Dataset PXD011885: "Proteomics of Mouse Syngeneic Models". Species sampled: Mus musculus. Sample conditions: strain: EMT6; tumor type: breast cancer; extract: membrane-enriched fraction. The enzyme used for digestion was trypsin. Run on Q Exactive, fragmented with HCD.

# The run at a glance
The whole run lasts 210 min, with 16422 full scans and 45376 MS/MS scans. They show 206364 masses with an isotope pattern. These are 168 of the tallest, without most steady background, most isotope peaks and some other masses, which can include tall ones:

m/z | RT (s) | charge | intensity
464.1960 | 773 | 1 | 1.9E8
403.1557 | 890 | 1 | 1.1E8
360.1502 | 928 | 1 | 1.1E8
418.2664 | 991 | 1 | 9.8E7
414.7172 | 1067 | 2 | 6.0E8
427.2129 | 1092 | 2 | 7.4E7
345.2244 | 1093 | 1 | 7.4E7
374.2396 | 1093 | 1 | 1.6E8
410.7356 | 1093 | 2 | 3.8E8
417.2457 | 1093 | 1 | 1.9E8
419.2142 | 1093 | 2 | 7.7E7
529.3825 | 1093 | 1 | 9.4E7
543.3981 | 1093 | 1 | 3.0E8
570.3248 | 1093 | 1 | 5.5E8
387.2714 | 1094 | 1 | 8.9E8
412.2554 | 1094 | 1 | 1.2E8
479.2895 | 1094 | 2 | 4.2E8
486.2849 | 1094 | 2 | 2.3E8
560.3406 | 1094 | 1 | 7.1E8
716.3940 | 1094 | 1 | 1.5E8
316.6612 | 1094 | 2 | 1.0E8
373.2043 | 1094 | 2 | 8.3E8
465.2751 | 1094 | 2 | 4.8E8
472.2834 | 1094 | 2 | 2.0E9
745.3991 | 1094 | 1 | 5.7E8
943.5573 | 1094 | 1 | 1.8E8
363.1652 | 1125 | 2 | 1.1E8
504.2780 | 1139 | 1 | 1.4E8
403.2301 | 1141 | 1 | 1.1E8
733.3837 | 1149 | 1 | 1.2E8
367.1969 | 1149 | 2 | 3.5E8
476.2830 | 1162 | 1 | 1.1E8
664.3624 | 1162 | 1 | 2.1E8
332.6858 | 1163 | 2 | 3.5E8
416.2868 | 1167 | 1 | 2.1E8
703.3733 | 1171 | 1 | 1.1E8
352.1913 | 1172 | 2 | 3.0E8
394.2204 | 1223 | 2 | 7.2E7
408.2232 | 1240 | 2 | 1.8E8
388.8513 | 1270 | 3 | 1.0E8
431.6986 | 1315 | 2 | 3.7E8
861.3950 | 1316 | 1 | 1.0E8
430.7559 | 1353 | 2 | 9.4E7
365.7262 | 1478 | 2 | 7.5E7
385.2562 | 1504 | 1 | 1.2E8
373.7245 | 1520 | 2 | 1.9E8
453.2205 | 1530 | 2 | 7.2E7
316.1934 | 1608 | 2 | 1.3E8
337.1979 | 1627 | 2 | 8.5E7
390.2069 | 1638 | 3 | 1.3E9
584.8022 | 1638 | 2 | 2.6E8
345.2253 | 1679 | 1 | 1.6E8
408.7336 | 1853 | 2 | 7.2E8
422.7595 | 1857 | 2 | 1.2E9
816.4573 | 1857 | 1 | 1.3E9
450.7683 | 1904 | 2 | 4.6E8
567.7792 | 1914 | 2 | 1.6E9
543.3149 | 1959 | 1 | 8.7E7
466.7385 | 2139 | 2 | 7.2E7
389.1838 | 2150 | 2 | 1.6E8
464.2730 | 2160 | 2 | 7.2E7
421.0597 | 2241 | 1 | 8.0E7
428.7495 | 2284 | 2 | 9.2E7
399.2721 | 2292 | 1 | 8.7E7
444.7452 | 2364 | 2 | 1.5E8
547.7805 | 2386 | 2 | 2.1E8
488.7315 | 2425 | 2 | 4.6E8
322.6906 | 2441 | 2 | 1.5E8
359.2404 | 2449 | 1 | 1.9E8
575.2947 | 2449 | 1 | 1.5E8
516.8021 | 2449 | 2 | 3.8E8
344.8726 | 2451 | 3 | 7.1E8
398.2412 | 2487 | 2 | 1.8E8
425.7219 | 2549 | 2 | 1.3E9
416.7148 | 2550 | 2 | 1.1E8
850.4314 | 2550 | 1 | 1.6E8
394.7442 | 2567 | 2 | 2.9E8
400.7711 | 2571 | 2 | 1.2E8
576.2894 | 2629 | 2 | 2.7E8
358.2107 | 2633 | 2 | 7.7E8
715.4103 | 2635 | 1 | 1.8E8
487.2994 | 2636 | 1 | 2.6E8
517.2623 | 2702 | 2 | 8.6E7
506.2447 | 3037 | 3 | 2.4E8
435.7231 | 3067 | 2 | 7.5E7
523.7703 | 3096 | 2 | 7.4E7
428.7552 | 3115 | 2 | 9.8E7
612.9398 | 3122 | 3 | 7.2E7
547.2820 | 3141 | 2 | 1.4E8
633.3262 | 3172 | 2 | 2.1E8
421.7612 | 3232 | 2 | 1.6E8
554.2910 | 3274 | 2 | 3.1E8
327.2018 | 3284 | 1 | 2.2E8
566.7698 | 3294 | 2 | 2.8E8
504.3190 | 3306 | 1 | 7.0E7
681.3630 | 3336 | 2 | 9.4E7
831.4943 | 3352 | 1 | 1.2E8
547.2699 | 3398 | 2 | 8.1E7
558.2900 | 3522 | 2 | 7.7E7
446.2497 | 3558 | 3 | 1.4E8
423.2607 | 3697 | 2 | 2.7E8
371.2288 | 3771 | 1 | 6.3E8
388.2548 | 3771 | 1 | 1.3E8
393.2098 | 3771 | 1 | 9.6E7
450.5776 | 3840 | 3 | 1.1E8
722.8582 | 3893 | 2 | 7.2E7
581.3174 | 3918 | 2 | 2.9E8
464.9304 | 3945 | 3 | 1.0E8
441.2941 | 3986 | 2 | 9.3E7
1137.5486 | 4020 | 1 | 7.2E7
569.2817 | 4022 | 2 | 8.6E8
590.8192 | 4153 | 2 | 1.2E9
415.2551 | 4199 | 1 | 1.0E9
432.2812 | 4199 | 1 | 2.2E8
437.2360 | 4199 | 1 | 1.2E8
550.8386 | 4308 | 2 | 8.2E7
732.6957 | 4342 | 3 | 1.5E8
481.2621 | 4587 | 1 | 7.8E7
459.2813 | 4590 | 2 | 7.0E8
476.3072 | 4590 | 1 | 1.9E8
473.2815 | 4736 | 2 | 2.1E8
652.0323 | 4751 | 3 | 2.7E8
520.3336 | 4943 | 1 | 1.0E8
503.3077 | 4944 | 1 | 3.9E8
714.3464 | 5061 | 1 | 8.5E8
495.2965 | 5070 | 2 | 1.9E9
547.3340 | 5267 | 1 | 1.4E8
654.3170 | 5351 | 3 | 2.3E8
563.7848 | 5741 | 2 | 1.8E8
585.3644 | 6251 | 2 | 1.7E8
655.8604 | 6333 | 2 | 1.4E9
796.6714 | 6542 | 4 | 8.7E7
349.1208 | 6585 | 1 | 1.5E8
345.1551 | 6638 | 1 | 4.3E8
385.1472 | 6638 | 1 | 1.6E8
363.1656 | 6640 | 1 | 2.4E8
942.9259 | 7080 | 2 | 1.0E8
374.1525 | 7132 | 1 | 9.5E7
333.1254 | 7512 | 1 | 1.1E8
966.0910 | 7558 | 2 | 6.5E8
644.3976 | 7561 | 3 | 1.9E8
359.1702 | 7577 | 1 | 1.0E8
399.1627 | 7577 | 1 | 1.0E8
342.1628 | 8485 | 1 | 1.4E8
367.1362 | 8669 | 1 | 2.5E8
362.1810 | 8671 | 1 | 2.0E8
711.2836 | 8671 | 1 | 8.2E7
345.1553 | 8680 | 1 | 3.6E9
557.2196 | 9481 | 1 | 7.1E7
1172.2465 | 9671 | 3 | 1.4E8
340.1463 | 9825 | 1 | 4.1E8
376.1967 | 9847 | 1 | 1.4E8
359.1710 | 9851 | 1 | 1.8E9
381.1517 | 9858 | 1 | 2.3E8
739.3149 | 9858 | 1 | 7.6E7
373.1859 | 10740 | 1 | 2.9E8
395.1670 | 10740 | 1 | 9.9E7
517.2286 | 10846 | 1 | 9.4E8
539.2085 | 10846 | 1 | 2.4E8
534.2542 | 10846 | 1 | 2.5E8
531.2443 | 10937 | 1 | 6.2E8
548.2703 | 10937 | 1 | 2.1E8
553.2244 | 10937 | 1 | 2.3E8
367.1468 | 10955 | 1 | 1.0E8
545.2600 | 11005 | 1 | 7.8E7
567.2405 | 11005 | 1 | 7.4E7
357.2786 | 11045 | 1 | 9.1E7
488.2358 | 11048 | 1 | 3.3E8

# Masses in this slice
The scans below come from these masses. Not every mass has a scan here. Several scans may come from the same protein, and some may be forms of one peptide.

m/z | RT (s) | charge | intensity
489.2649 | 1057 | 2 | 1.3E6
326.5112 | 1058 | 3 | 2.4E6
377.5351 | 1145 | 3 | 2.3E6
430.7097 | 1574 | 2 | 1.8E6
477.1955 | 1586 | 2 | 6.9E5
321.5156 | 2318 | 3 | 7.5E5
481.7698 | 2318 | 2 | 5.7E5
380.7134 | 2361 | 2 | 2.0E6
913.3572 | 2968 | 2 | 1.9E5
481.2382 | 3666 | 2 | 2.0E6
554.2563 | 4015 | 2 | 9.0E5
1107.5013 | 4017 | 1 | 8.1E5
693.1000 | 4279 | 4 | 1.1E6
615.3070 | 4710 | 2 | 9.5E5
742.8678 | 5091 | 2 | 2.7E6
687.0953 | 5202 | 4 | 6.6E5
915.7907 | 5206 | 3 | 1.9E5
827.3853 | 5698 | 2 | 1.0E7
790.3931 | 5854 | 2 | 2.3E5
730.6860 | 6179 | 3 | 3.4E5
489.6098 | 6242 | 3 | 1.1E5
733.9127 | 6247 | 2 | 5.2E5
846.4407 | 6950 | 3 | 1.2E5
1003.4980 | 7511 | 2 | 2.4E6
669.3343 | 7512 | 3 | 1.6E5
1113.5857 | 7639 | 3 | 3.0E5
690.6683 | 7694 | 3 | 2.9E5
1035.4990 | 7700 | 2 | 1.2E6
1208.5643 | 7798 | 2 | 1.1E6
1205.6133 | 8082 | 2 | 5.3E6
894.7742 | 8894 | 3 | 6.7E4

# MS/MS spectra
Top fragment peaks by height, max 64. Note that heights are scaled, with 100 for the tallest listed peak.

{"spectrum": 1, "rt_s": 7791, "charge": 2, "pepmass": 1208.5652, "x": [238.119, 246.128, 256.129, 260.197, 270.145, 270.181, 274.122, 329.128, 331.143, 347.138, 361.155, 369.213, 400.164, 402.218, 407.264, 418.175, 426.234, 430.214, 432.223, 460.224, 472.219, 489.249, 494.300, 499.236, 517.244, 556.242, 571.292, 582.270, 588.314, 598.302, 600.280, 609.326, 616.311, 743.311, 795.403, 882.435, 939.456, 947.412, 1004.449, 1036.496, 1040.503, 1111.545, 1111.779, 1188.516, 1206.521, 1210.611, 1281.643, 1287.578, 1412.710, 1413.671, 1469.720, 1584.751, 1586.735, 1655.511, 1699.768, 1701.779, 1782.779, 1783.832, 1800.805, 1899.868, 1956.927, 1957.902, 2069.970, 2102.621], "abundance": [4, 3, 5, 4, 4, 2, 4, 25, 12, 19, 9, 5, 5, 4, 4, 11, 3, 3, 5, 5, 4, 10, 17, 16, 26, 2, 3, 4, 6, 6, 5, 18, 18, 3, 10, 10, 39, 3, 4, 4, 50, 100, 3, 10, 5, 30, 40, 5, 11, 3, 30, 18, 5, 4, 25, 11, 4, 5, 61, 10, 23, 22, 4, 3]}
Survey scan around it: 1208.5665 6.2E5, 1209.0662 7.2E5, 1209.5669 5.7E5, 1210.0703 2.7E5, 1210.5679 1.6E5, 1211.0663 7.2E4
Likeliest peptide: VSC[+57.0215]LGVTDDGMAVATGSWDSFLK
Conf.: 99%
Ions assigned:
260.197 → y(2)
407.264 → y(3)
494.300 → y(4)
609.326 → y(5)
795.403 → y(6)
882.435 → y(7)
939.456 → y(8)
1040.503 → y(9)
1111.545 → y(10)
1210.611 → y(11)
1281.643 → y(12)
1412.710 → y(13)
1469.720 → y(14)
1584.751 → y(15)
1699.768 → y(16)
1800.805 → y(17)
1899.868 → y(18)
1956.927 → y(19)
2069.970 → y(20)
347.138 → b(3)
460.224 → b(4)
517.244 → b(5)
616.311 → b(6)
947.412 → b(9)
1004.449 → b(10)
1206.521 → b(12)
1782.779 → y(17)-H2O
329.128 → b(3)-H2O
499.236 → b(5)-H2O
598.302 → b(6)-H2O
1188.516 → b(12)-H2O
1287.578 → b(13)-H2O
489.249 → a(5)
588.314 → a(6)
246.128 → C[+57.0215]L-CO internal
270.181 → LGV internal
274.122 → C[+57.0215]L internal
331.143 → C[+57.0215]LG internal
361.155 → SC[+57.0215]L internal
418.175 → SC[+57.0215]LG internal
430.214 → C[+57.0215]LGV internal

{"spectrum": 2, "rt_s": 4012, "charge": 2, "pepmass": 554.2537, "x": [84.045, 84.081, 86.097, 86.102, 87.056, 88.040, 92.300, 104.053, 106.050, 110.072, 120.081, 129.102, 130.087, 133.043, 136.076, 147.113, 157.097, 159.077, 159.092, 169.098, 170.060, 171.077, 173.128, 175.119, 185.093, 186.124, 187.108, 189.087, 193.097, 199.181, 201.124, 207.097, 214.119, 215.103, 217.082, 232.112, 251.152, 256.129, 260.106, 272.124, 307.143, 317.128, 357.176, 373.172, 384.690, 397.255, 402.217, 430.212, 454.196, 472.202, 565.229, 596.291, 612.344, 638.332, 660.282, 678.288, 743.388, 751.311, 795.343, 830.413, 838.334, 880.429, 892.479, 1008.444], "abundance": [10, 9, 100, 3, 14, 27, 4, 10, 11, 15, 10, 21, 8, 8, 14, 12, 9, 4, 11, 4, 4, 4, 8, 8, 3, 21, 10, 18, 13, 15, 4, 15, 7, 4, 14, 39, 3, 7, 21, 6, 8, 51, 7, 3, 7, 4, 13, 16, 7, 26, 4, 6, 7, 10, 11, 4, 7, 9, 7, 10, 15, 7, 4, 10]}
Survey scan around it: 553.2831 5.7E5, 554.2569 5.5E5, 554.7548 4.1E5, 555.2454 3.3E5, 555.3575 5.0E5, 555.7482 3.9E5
Likeliest peptide: C[+57.0215]VGLPSATDTS
Conf.: 99%
Ions assigned:
106.050 → y(1)
207.097 → y(2)
678.288 → y(7)
260.106 → b(2)
317.128 → b(3)
430.212 → b(4)
88.040 → y(1)-H2O
189.087 → y(2)-H2O
660.282 → y(7)-H2O
596.291 → b(6)-H2O
133.043 → a(1)
232.112 → a(2)
402.217 → a(4)
129.102 → VG-CO internal
157.097 → VG internal
159.077 → SA internal
185.093 → PS internal
217.082 → TD internal
256.129 → PSA internal
357.176 → PSAT internal
472.202 → PSATD internal
86.097 → Imm-L/I

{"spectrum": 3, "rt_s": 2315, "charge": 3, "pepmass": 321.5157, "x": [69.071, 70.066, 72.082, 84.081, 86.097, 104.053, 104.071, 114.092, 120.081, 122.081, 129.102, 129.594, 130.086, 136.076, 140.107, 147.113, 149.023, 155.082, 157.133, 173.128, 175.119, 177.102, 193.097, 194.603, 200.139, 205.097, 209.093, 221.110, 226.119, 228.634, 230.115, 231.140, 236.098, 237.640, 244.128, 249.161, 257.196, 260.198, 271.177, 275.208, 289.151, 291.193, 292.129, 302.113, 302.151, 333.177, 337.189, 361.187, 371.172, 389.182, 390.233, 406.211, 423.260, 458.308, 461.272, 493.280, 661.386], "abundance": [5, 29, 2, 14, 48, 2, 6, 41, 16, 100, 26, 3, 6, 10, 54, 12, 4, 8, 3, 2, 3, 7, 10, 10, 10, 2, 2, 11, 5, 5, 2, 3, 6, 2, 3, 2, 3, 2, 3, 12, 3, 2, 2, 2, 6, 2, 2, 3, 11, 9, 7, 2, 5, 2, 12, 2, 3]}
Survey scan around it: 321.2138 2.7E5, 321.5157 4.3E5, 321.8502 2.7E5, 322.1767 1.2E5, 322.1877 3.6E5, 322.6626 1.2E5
Likeliest peptide: PGFSIADKK
Conf.: 99%
Ions assigned:
147.113 → y(1)
275.208 → y(2)
390.233 → y(3)
461.272 → y(4)
231.140 → y(4)^2+
661.386 → y(6)
155.082 → b(2)
302.151 → b(3)
389.182 → b(4)
129.102 → y(1)-H2O
130.086 → y(1)-NH3
257.196 → y(2)-H2O
129.594 → y(2)-NH3^2+
371.172 → b(4)-H2O
361.187 → a(4)
292.129 → GFS internal
70.066 → Imm-P
84.081 → Imm-K-NH3
86.097 → Imm-L/I
120.081 → Imm-F

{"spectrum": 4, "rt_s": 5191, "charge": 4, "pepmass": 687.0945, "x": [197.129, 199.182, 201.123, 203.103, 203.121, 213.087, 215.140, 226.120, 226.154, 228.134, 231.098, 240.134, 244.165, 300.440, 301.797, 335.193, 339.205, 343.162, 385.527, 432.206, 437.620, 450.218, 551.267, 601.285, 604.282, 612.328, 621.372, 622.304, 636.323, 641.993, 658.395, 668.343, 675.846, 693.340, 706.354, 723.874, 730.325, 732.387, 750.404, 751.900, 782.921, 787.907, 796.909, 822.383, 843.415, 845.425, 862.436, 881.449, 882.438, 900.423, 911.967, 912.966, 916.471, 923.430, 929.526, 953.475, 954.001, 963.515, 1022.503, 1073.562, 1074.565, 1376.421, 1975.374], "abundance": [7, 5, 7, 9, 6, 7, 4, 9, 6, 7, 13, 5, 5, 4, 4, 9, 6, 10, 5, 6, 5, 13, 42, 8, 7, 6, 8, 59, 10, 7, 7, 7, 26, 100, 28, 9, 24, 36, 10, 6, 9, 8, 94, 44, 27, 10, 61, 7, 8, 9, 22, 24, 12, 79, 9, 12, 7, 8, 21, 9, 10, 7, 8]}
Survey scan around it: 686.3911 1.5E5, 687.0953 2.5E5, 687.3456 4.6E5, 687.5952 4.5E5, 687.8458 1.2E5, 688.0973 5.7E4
Likeliest peptide: KEVEDELGPKPQLEMVTEAATDTSK
Conf.: 99%
Ions assigned:
335.193 → y(3)
450.218 → y(4)
551.267 → y(5)
622.304 → y(6)
693.340 → y(7)
822.383 → y(8)
923.430 → y(9)
1022.503 → y(10)
601.285 → b(5)
730.325 → b(6)
843.415 → b(7)
900.423 → b(8)
675.846 → b(12)^2+
732.387 → b(13)^2+
796.909 → b(14)^2+
862.436 → b(15)^2+
911.967 → b(16)^2+
641.993 → b(17)^3+
432.206 → y(4)-H2O
240.134 → b(2)-H2O
339.205 → b(3)-H2O
723.874 → b(13)-NH3^2+
787.907 → b(14)-H2O^2+
953.475 → b(17)-H2O^2+
201.123 → VT internal
203.103 → TE-CO internal
213.087 → TE-H2O internal
226.120 → PQ internal
226.154 → PK internal
231.098 → TE internal

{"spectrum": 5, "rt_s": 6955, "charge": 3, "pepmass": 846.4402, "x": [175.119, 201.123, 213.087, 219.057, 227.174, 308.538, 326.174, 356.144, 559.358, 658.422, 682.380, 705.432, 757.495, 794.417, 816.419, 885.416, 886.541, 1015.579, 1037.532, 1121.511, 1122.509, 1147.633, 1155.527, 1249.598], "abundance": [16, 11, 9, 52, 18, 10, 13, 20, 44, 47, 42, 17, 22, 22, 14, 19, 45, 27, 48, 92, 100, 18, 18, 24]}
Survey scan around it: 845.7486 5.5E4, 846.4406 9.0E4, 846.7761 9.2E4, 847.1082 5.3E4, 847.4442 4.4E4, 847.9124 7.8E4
Likeliest peptide: KEVPDLPEEPSETAEEVVTVALR
Conf.: 90%
Ions assigned:
175.119 → y(1)
559.358 → y(5)
658.422 → y(6)
757.495 → y(7)
886.541 → y(8)
1015.579 → y(9)
682.380 → b(6)
326.174 → EVP internal
356.144 → PEE internal

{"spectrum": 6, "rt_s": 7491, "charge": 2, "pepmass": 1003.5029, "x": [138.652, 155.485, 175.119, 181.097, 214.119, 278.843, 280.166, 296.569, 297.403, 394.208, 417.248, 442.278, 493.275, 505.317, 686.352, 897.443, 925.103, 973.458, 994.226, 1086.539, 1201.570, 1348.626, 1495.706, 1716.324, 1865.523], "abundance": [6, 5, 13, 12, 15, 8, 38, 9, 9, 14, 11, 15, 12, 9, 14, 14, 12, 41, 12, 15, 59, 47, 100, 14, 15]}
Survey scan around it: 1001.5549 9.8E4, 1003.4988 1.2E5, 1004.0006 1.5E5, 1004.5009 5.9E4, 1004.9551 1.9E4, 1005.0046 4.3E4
Likeliest peptide: VNPTVFFDITADDEPLGR
Conf.: 99%
Ions assigned:
175.119 → y(1)
442.278 → y(4)
686.352 → y(6)
973.458 → y(9)
1086.539 → y(10)
1201.570 → y(11)
1348.626 → y(12)
1495.706 → y(13)
214.119 → b(2)
394.208 → b(4)-H2O
493.275 → b(5)-H2O

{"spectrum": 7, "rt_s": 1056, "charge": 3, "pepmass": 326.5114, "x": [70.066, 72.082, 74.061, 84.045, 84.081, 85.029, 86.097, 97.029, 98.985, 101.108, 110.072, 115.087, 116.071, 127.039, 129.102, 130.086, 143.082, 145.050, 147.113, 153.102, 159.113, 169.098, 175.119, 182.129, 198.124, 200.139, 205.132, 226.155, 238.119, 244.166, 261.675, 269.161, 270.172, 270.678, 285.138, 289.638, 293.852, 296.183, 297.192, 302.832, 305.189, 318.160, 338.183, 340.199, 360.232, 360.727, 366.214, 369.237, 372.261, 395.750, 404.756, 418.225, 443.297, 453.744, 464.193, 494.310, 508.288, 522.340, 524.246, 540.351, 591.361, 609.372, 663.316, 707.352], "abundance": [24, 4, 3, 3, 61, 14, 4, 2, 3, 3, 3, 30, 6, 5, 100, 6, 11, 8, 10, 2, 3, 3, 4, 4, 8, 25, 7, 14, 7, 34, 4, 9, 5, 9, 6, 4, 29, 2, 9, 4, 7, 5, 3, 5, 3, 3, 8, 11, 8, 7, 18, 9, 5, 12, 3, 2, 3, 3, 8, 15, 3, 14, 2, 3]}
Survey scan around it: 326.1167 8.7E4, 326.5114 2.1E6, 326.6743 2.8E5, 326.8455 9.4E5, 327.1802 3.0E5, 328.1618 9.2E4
Likeliest peptide: AAKS[+79.9663]PAKPK
Conf.: 99%
Ions assigned:
147.113 → y(1)
74.061 → y(1)^2+
244.166 → y(2)
372.261 → y(3)
443.297 → y(4)
540.351 → y(5)
270.678 → y(5)^2+
707.352 → y(6)
418.225 → y(7)^2+
453.744 → y(8)^2+
302.832 → y(8)^3+
143.082 → b(2)
129.102 → y(1)-H2O
130.086 → y(1)-NH3
226.155 → y(2)-H2O
609.372 → y(6)-H3PO4
305.189 → y(6)-H3PO4^2+
369.237 → y(7)-H3PO4^2+
404.756 → y(8)-H3PO4^2+
340.199 → b(4)-H3PO4
508.288 → b(6)-H3PO4
115.087 → a(2)
293.852 → prec-H3PO4^3+
169.098 → PA internal
200.139 → AK internal
297.192 → PAK internal
464.193 → AKS[+79.9663]P internal
70.066 → Imm-P
84.081 → Imm-K-NH3
101.108 → Imm-K

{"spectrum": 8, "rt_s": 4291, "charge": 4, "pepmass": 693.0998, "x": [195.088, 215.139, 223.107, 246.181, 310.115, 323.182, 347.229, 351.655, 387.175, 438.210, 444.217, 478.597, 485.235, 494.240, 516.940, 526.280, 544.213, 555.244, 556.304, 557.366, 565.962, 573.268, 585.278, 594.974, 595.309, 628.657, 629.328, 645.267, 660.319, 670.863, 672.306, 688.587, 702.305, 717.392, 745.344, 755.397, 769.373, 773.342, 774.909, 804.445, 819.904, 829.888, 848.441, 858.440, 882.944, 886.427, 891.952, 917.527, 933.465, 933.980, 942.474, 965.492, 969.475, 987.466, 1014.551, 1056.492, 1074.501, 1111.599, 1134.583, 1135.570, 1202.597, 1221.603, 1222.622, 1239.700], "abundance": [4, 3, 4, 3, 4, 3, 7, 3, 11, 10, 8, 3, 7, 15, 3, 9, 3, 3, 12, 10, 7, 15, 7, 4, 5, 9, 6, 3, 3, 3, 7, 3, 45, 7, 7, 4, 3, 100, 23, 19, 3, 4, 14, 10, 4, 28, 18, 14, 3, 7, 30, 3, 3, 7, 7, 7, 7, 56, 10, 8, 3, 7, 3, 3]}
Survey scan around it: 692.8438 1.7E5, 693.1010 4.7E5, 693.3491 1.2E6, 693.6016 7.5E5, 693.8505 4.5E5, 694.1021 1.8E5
Likeliest peptide: RSEAEEAITSFN[+0.9840]GHKPPGSSEPITVK
Conf.: 98%
Ions assigned:
246.181 → y(2)
347.229 → y(3)
557.366 → y(5)
1014.551 → y(10)
1111.599 → y(11)
556.304 → y(11)^2+
1239.700 → y(12)
717.392 → y(14)^2+
478.597 → y(14)^3+
774.909 → y(15)^2+
516.940 → y(15)^3+
848.441 → y(16)^2+
565.962 → y(16)^3+
891.952 → y(17)^2+
594.974 → y(17)^3+
942.474 → y(18)^2+
628.657 → y(18)^3+
444.217 → b(4)
573.268 → b(5)
702.305 → b(6)
351.655 → b(6)^2+
773.342 → b(7)
387.175 → b(7)^2+
886.427 → b(8)
987.466 → b(9)
494.240 → b(9)^2+
1074.501 → b(10)
829.888 → b(15)^2+
882.944 → y(17)-H2O^2+
933.465 → y(18)-H2O^2+
933.980 → y(18)-NH3^2+
555.244 → b(5)-H2O
969.475 → b(9)-H2O
485.235 → b(9)-H2O^2+
1056.492 → b(10)-H2O
745.344 → a(7)
688.587 → prec-H2O^4+
195.088 → GH internal
215.139 → IT internal
310.115 → N[+0.9840]GH internal
323.182 → GHK internal
438.210 → N[+0.9840]GHK internal
595.309 → y(17)^3+ iso1

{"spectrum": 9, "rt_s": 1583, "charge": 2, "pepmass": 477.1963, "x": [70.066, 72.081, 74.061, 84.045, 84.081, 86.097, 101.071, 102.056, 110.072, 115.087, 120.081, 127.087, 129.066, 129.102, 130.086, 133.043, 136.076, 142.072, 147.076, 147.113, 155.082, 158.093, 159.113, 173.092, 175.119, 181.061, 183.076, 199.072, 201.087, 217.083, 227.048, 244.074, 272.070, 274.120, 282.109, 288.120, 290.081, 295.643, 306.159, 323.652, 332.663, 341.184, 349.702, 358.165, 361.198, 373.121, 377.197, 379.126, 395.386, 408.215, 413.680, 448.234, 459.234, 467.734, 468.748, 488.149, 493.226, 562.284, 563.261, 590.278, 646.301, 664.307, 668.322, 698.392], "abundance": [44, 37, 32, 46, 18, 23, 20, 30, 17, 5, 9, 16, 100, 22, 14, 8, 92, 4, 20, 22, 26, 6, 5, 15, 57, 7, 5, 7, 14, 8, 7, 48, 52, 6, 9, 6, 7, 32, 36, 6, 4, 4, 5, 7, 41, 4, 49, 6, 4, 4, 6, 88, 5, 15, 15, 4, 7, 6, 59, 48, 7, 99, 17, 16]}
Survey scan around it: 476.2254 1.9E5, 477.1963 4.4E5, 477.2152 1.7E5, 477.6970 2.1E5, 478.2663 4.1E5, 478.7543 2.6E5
Likeliest peptide: EC[+57.0215]TDAAMR
Conf.: 99%
Ions assigned:
175.119 → y(1)
306.159 → y(2)
377.197 → y(3)
448.234 → y(4)
563.261 → y(5)
664.307 → y(6)
290.081 → b(2)
158.093 → y(1)-NH3
646.301 → y(6)-H2O
323.652 → y(6)-H2O^2+
272.070 → b(2)-H2O
373.121 → b(3)-H2O
488.149 → b(4)-H2O
102.056 → a(1)
274.120 → AAM internal
288.120 → TDA internal
74.061 → Imm-T
84.045 → Imm-E-H2O
133.043 → Imm-C(cam)

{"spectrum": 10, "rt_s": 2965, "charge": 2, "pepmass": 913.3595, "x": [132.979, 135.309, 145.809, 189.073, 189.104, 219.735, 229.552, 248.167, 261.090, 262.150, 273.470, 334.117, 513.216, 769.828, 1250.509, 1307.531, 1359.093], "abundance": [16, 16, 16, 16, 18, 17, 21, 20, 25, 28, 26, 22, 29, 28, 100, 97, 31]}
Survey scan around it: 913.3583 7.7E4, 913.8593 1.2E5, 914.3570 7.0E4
Likeliest peptide: MEEEGSEDNGLEEDSR
Conf.: 90%
Ions assigned:
262.150 → y(2)
1250.509 → y(11)
1307.531 → y(12)
261.090 → b(2)

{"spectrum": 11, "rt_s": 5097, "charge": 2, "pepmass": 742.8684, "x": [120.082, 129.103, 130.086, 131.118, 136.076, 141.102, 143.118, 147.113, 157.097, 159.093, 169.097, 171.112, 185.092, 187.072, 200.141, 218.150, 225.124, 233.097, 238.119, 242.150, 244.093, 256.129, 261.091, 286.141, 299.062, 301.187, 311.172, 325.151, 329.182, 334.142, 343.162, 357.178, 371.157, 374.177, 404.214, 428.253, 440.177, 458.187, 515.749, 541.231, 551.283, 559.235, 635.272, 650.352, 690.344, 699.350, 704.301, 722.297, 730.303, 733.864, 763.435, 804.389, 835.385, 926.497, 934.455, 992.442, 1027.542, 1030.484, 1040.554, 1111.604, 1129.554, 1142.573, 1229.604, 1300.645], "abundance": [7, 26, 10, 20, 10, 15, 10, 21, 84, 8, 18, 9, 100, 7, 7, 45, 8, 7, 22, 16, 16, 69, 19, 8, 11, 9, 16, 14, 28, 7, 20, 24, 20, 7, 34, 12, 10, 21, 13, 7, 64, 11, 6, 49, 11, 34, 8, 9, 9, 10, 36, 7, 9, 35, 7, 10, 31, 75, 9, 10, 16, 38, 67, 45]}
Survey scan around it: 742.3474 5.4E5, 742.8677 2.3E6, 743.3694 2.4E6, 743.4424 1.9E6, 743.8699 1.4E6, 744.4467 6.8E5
Likeliest peptide: SPASDTYIVFGEAK
Conf.: 99%
Ions assigned:
147.113 → y(1)
218.150 → y(2)
404.214 → y(4)
551.283 → y(5)
650.352 → y(6)
763.435 → y(7)
926.497 → y(8)
1027.542 → y(9)
1142.573 → y(10)
1229.604 → y(11)
1300.645 → y(12)
699.350 → y(13)^2+
185.092 → b(2)
256.129 → b(3)
343.162 → b(4)
458.187 → b(5)
559.235 → b(6)
722.297 → b(7)
835.385 → b(8)
934.455 → b(9)
129.103 → y(1)-H2O
130.086 → y(1)-NH3
200.141 → y(2)-H2O
329.182 → y(3)-H2O
690.344 → y(13)-H2O^2+
238.119 → b(3)-H2O
325.151 → b(4)-H2O
440.177 → b(5)-H2O
541.231 → b(6)-H2O
157.097 → a(2)
733.864 → prec-H2O^2+
141.102 → PA-CO internal
169.097 → PA internal
187.072 → GE internal
334.142 → FGE internal
371.157 → PASD internal
635.272 → PASDTY internal
120.082 → Imm-F
136.076 → Imm-Y

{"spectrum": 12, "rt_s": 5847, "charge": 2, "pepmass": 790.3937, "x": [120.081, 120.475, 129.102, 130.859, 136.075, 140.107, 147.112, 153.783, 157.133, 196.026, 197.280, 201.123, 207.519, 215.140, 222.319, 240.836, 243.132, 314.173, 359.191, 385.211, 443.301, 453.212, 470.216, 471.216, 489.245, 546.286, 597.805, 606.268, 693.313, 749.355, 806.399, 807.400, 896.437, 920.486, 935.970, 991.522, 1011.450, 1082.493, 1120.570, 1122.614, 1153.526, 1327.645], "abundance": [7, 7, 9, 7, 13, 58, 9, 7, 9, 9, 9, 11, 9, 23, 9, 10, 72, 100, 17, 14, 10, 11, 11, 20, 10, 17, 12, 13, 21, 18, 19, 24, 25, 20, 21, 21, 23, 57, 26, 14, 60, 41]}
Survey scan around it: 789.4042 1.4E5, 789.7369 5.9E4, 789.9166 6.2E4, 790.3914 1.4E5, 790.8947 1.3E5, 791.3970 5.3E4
Likeliest peptide: LEALAADFSSNWQK
Conf.: 99%
Ions assigned:
147.112 → y(1)
749.355 → y(6)
896.437 → y(7)
1011.450 → y(8)
1082.493 → y(9)
1153.526 → y(10)
243.132 → b(2)
314.173 → b(3)
129.102 → y(1)-H2O
215.140 → a(2)
120.081 → Imm-F

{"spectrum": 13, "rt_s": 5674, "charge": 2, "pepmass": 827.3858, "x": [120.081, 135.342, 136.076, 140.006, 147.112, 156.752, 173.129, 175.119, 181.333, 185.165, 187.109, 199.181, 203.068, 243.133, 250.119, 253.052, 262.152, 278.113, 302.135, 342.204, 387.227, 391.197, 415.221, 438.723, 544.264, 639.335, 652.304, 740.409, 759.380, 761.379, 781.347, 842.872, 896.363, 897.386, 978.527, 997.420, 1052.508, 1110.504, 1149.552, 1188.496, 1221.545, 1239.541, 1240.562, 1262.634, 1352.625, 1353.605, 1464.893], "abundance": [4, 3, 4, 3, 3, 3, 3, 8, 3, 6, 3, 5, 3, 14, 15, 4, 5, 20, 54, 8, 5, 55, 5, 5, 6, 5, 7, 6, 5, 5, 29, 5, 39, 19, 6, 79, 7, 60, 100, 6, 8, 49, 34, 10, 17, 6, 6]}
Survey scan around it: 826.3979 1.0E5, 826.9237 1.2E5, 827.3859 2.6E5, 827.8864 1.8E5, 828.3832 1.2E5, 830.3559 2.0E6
Likeliest peptide: unassigned

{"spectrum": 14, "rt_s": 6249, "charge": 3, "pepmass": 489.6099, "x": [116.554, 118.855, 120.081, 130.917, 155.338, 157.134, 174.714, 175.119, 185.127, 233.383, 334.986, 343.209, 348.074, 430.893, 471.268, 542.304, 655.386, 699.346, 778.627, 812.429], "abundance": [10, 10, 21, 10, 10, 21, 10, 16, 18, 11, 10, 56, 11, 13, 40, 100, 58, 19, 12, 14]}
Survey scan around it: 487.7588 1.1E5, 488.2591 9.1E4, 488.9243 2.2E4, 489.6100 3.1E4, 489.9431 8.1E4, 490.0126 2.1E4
Likeliest peptide: LAAAWDALIAQPAR
Conf.: 99%
Ions assigned:
175.119 → y(1)
343.209 → y(3)
471.268 → y(4)
542.304 → y(5)
655.386 → y(6)
185.127 → b(2)
699.346 → b(7)
812.429 → b(8)
157.134 → a(2)

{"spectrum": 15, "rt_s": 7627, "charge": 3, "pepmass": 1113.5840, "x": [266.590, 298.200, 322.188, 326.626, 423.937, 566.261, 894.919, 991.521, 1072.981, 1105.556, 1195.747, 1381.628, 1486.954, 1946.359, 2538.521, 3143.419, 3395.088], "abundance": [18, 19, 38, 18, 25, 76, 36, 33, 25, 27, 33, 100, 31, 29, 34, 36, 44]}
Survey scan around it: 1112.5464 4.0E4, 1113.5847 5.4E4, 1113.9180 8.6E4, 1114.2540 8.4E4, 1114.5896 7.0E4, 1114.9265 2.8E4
Likeliest peptide: FLKPLLIGELAPEEPSQDGAQNAQLIEDFR
Conf.: 60%
Ions assigned:
322.188 → y(2)
566.261 → y(4)
991.521 → y(8)
1105.556 → y(9)
894.919 → y(16)^2+
1195.747 → b(11)

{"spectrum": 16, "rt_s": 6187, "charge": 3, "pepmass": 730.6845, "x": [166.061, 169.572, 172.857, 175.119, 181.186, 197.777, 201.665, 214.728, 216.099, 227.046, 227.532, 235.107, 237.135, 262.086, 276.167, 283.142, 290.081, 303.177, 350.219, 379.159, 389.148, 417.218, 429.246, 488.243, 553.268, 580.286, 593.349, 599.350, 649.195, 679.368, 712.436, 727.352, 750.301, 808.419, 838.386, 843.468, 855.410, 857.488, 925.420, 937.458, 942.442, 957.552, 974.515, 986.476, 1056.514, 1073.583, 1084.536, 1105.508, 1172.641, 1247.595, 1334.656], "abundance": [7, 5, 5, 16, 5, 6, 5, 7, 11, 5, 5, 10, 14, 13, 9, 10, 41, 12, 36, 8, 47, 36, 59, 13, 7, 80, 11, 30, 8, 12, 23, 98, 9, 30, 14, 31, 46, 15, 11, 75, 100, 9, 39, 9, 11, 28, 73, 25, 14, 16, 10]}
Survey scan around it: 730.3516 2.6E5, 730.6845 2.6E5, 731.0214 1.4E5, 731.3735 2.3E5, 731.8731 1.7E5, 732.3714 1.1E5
Likeliest peptide: VHLLSEEEFYSQFYNQR via the M+1 peak
Conf.: 99%
Ions assigned:
175.119 → y(1)
303.177 → y(2)
417.218 → y(3)
580.286 → y(4)
727.352 → y(5)
855.410 → y(6)
942.442 → y(7)
1105.508 → y(8)
237.135 → b(2)
350.219 → b(3)
808.419 → b(7)
937.458 → b(8)
1084.536 → b(9)
1247.595 → b(10)
838.386 → y(6)-NH3
925.420 → y(7)-NH3
216.099 → SQ internal
379.159 → YSQ internal

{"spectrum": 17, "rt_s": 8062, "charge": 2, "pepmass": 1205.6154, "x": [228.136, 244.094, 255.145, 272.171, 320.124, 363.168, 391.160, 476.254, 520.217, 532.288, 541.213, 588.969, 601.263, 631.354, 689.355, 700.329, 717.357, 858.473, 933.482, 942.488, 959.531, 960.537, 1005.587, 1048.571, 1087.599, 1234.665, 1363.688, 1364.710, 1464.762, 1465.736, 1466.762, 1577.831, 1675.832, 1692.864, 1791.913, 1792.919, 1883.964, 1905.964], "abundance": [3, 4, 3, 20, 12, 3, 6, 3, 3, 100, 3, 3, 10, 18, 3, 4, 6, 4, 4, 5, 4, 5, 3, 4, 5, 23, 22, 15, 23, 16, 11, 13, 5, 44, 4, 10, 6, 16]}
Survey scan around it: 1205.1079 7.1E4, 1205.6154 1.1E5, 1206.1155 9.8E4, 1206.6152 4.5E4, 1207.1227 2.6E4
Likeliest peptide: none found

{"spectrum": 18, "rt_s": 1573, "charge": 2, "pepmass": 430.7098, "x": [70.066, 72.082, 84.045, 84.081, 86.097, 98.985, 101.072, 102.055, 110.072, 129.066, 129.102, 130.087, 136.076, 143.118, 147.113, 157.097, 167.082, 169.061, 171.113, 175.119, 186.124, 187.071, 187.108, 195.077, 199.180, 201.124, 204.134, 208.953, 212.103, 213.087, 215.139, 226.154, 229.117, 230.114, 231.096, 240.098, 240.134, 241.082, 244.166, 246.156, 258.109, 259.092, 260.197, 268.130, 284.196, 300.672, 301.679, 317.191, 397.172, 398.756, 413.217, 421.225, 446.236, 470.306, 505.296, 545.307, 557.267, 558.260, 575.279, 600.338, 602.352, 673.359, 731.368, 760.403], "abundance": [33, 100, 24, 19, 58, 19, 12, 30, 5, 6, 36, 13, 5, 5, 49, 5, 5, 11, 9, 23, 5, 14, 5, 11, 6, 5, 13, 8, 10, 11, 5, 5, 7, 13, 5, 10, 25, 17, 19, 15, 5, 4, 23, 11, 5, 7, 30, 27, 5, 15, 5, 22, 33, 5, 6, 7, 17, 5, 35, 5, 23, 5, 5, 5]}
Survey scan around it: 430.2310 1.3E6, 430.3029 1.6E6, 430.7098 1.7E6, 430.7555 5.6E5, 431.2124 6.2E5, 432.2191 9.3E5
Likeliest peptide: EGVEEAAR
Conf.: 99%
Ions assigned:
175.119 → y(1)
246.156 → y(2)
317.191 → y(3)
446.236 → y(4)
575.279 → y(5)
731.368 → y(7)
187.071 → b(2)
557.267 → y(5)-H2O
169.061 → b(2)-H2O
268.130 → b(3)-H2O
397.172 → b(4)-H2O
102.055 → a(1)
72.082 → Imm-V
84.045 → Imm-E-H2O

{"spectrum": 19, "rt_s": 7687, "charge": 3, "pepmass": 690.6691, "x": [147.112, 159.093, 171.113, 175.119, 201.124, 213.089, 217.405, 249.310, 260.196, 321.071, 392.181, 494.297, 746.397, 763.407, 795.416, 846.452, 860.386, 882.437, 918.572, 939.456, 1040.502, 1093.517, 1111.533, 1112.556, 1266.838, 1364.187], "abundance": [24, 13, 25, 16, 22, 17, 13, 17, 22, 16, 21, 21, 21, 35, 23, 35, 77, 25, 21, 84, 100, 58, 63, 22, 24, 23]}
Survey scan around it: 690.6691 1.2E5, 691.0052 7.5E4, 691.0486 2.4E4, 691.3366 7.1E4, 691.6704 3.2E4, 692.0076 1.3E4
Against scan 1, this peptide measures about 346.13 Da lighter. Recurring here: scan 1's y(2), y(4), y(7), y(8), y(9) and y(10). Shifted by that mass: scan 1's b(5) to 171.113 (b(2) here), b(12) to 860.386 (b(9) here).
Likeliest peptide: LGVTDDGMAVATGSWDSFLK
Conf.: 99%
Ions assigned:
147.112 → y(1)
260.196 → y(2)
494.297 → y(4)
882.437 → y(7)
939.456 → y(8)
1040.502 → y(9)
1111.533 → y(10)
171.113 → b(2)
860.386 → b(9)
1093.517 → y(10)-H2O
201.124 → VT internal
159.093 → Imm-W

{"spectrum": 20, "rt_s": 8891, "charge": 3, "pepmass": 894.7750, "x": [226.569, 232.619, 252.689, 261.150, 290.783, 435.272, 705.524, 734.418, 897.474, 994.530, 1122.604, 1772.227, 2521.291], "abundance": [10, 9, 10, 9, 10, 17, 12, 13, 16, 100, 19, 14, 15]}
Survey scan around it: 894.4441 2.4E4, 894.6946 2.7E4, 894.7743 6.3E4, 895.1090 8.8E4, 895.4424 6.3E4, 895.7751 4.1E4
Likeliest peptide: GMLDIGDESLTDLEAQPYEAVFLR
Conf.: 60%
Ions assigned:
435.272 → y(3)
734.418 → y(6)
897.474 → y(7)
994.530 → y(8)
1122.604 → y(9)

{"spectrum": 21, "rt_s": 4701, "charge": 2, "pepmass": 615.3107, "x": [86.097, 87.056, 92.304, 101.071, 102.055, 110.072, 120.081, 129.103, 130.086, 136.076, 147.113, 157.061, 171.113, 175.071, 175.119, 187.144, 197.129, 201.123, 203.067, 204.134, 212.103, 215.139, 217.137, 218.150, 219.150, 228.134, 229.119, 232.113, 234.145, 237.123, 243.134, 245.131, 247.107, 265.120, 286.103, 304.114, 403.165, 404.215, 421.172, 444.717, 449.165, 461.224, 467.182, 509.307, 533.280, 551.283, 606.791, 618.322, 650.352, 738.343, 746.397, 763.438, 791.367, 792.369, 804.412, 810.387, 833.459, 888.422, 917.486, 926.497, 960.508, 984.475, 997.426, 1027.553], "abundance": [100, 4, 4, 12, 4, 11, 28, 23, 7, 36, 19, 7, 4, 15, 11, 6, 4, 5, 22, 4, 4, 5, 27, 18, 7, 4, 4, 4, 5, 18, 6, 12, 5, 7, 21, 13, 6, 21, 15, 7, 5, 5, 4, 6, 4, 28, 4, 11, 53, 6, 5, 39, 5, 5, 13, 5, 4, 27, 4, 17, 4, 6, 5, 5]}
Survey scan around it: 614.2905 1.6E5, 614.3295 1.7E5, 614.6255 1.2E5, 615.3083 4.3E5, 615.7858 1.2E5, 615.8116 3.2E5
Compared with scan 11, this peptide measures about 255.12 Da lighter. Recurring here: scan 11's y(1), y(2), y(4), y(5), y(6), y(7), y(8) and y(9). Shifted by that mass: scan 11's b(5) to 203.067 (b(2) here), b(6) to 304.114 (b(3) here), b(7) to 467.182 (b(4) here).
Likeliest peptide: SDTYIVFGEAK
Conf.: 99%
Ions assigned:
147.113 → y(1)
218.150 → y(2)
404.215 → y(4)
551.283 → y(5)
650.352 → y(6)
763.438 → y(7)
926.497 → y(8)
1027.553 → y(9)
203.067 → b(2)
304.114 → b(3)
467.182 → b(4)
129.103 → y(1)-H2O
130.086 → y(1)-NH3
201.123 → y(2)-NH3
286.103 → b(3)-H2O
449.165 → b(4)-H2O
175.071 → a(2)
606.791 → prec-NH3^2+
237.123 → TY-CO internal
247.107 → TY-H2O internal
265.120 → TY internal
86.097 → Imm-L/I
102.055 → Imm-E
120.081 → Imm-F
136.076 → Imm-Y

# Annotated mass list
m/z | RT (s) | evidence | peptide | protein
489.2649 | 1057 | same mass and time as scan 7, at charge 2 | AAKS[+79.9663]PAKPK | H1-5
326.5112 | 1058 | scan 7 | AAKS[+79.9663]PAKPK | H1-5
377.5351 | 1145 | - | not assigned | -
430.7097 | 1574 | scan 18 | EGVEEAAR | Timm44
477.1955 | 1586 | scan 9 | EC[+57.0215]TDAAMR | Ano10
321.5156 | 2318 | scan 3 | PGFSIADKK | Rpl11
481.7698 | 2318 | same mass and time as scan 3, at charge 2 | PGFSIADKK | Rpl11
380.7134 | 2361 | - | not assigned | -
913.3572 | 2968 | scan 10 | MEEEGSEDNGLEEDSR | Safb2
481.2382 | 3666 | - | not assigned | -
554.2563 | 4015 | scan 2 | C[+57.0215]VGLPSATDTS | Tmx1
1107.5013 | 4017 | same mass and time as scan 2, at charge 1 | C[+57.0215]VGLPSATDTS | Tmx1
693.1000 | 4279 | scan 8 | RSEAEEAITSFN[+0.9840]GHKPPGSSEPITVK | Elavl1
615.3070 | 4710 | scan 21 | SDTYIVFGEAK | Naca
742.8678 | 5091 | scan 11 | SPASDTYIVFGEAK | Naca
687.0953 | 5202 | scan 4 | KEVEDELGPKPQLEMVTEAATDTSK | Lonp1
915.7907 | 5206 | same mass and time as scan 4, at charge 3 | KEVEDELGPKPQLEMVTEAATDTSK | Lonp1
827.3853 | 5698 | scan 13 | not assigned | -
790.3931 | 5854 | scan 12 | LEALAADFSSNWQK | Sun2
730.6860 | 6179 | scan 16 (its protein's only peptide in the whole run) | VHLLSEEEFYSQFYNQR via the M+1 peak | a variant or close relative of Apobec3 (rests on one peptide)
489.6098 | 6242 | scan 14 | LAAAWDALIAQPAR | Adpgk
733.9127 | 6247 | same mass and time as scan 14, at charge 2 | LAAAWDALIAQPAR | Adpgk
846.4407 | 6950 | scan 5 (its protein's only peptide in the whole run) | KEVPDLPEEPSETAEEVVTVALR | Ubxn8 (rests on one peptide)
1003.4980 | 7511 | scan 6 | VNPTVFFDITADDEPLGR | Ppia
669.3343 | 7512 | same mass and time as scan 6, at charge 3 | VNPTVFFDITADDEPLGR | Ppia
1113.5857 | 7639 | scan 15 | FLKPLLIGELAPEEPSQDGAQNAQLIEDFR (uncertain) | Fads3, if the peptide is right
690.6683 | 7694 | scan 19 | LGVTDDGMAVATGSWDSFLK | Gnb2 (or a close relative)
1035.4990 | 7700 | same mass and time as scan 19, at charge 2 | LGVTDDGMAVATGSWDSFLK | Gnb2 (or a close relative)
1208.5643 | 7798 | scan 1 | VSC[+57.0215]LGVTDDGMAVATGSWDSFLK | Gnb2 (or a close relative)
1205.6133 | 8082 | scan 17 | not assigned | -
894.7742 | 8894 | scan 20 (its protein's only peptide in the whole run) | GMLDIGDESLTDLEAQPYEAVFLR (uncertain) | P3h4, if the peptide is right (rests on one peptide)

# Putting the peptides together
- Scans 1 and 19: 2 peptides of Guanine nucleotide-binding protein G(I)/G(S)/G(T) subunit beta-2 (Gnb2, P62880). These scans cover residues 315-337 of its 340 residues. Each could also come from a close relative.
- Scans 11 and 21: 2 peptides of Nascent polypeptide-associated complex subunit alpha (Naca, Q60817). These scans cover residues 114-127 of its 215 residues.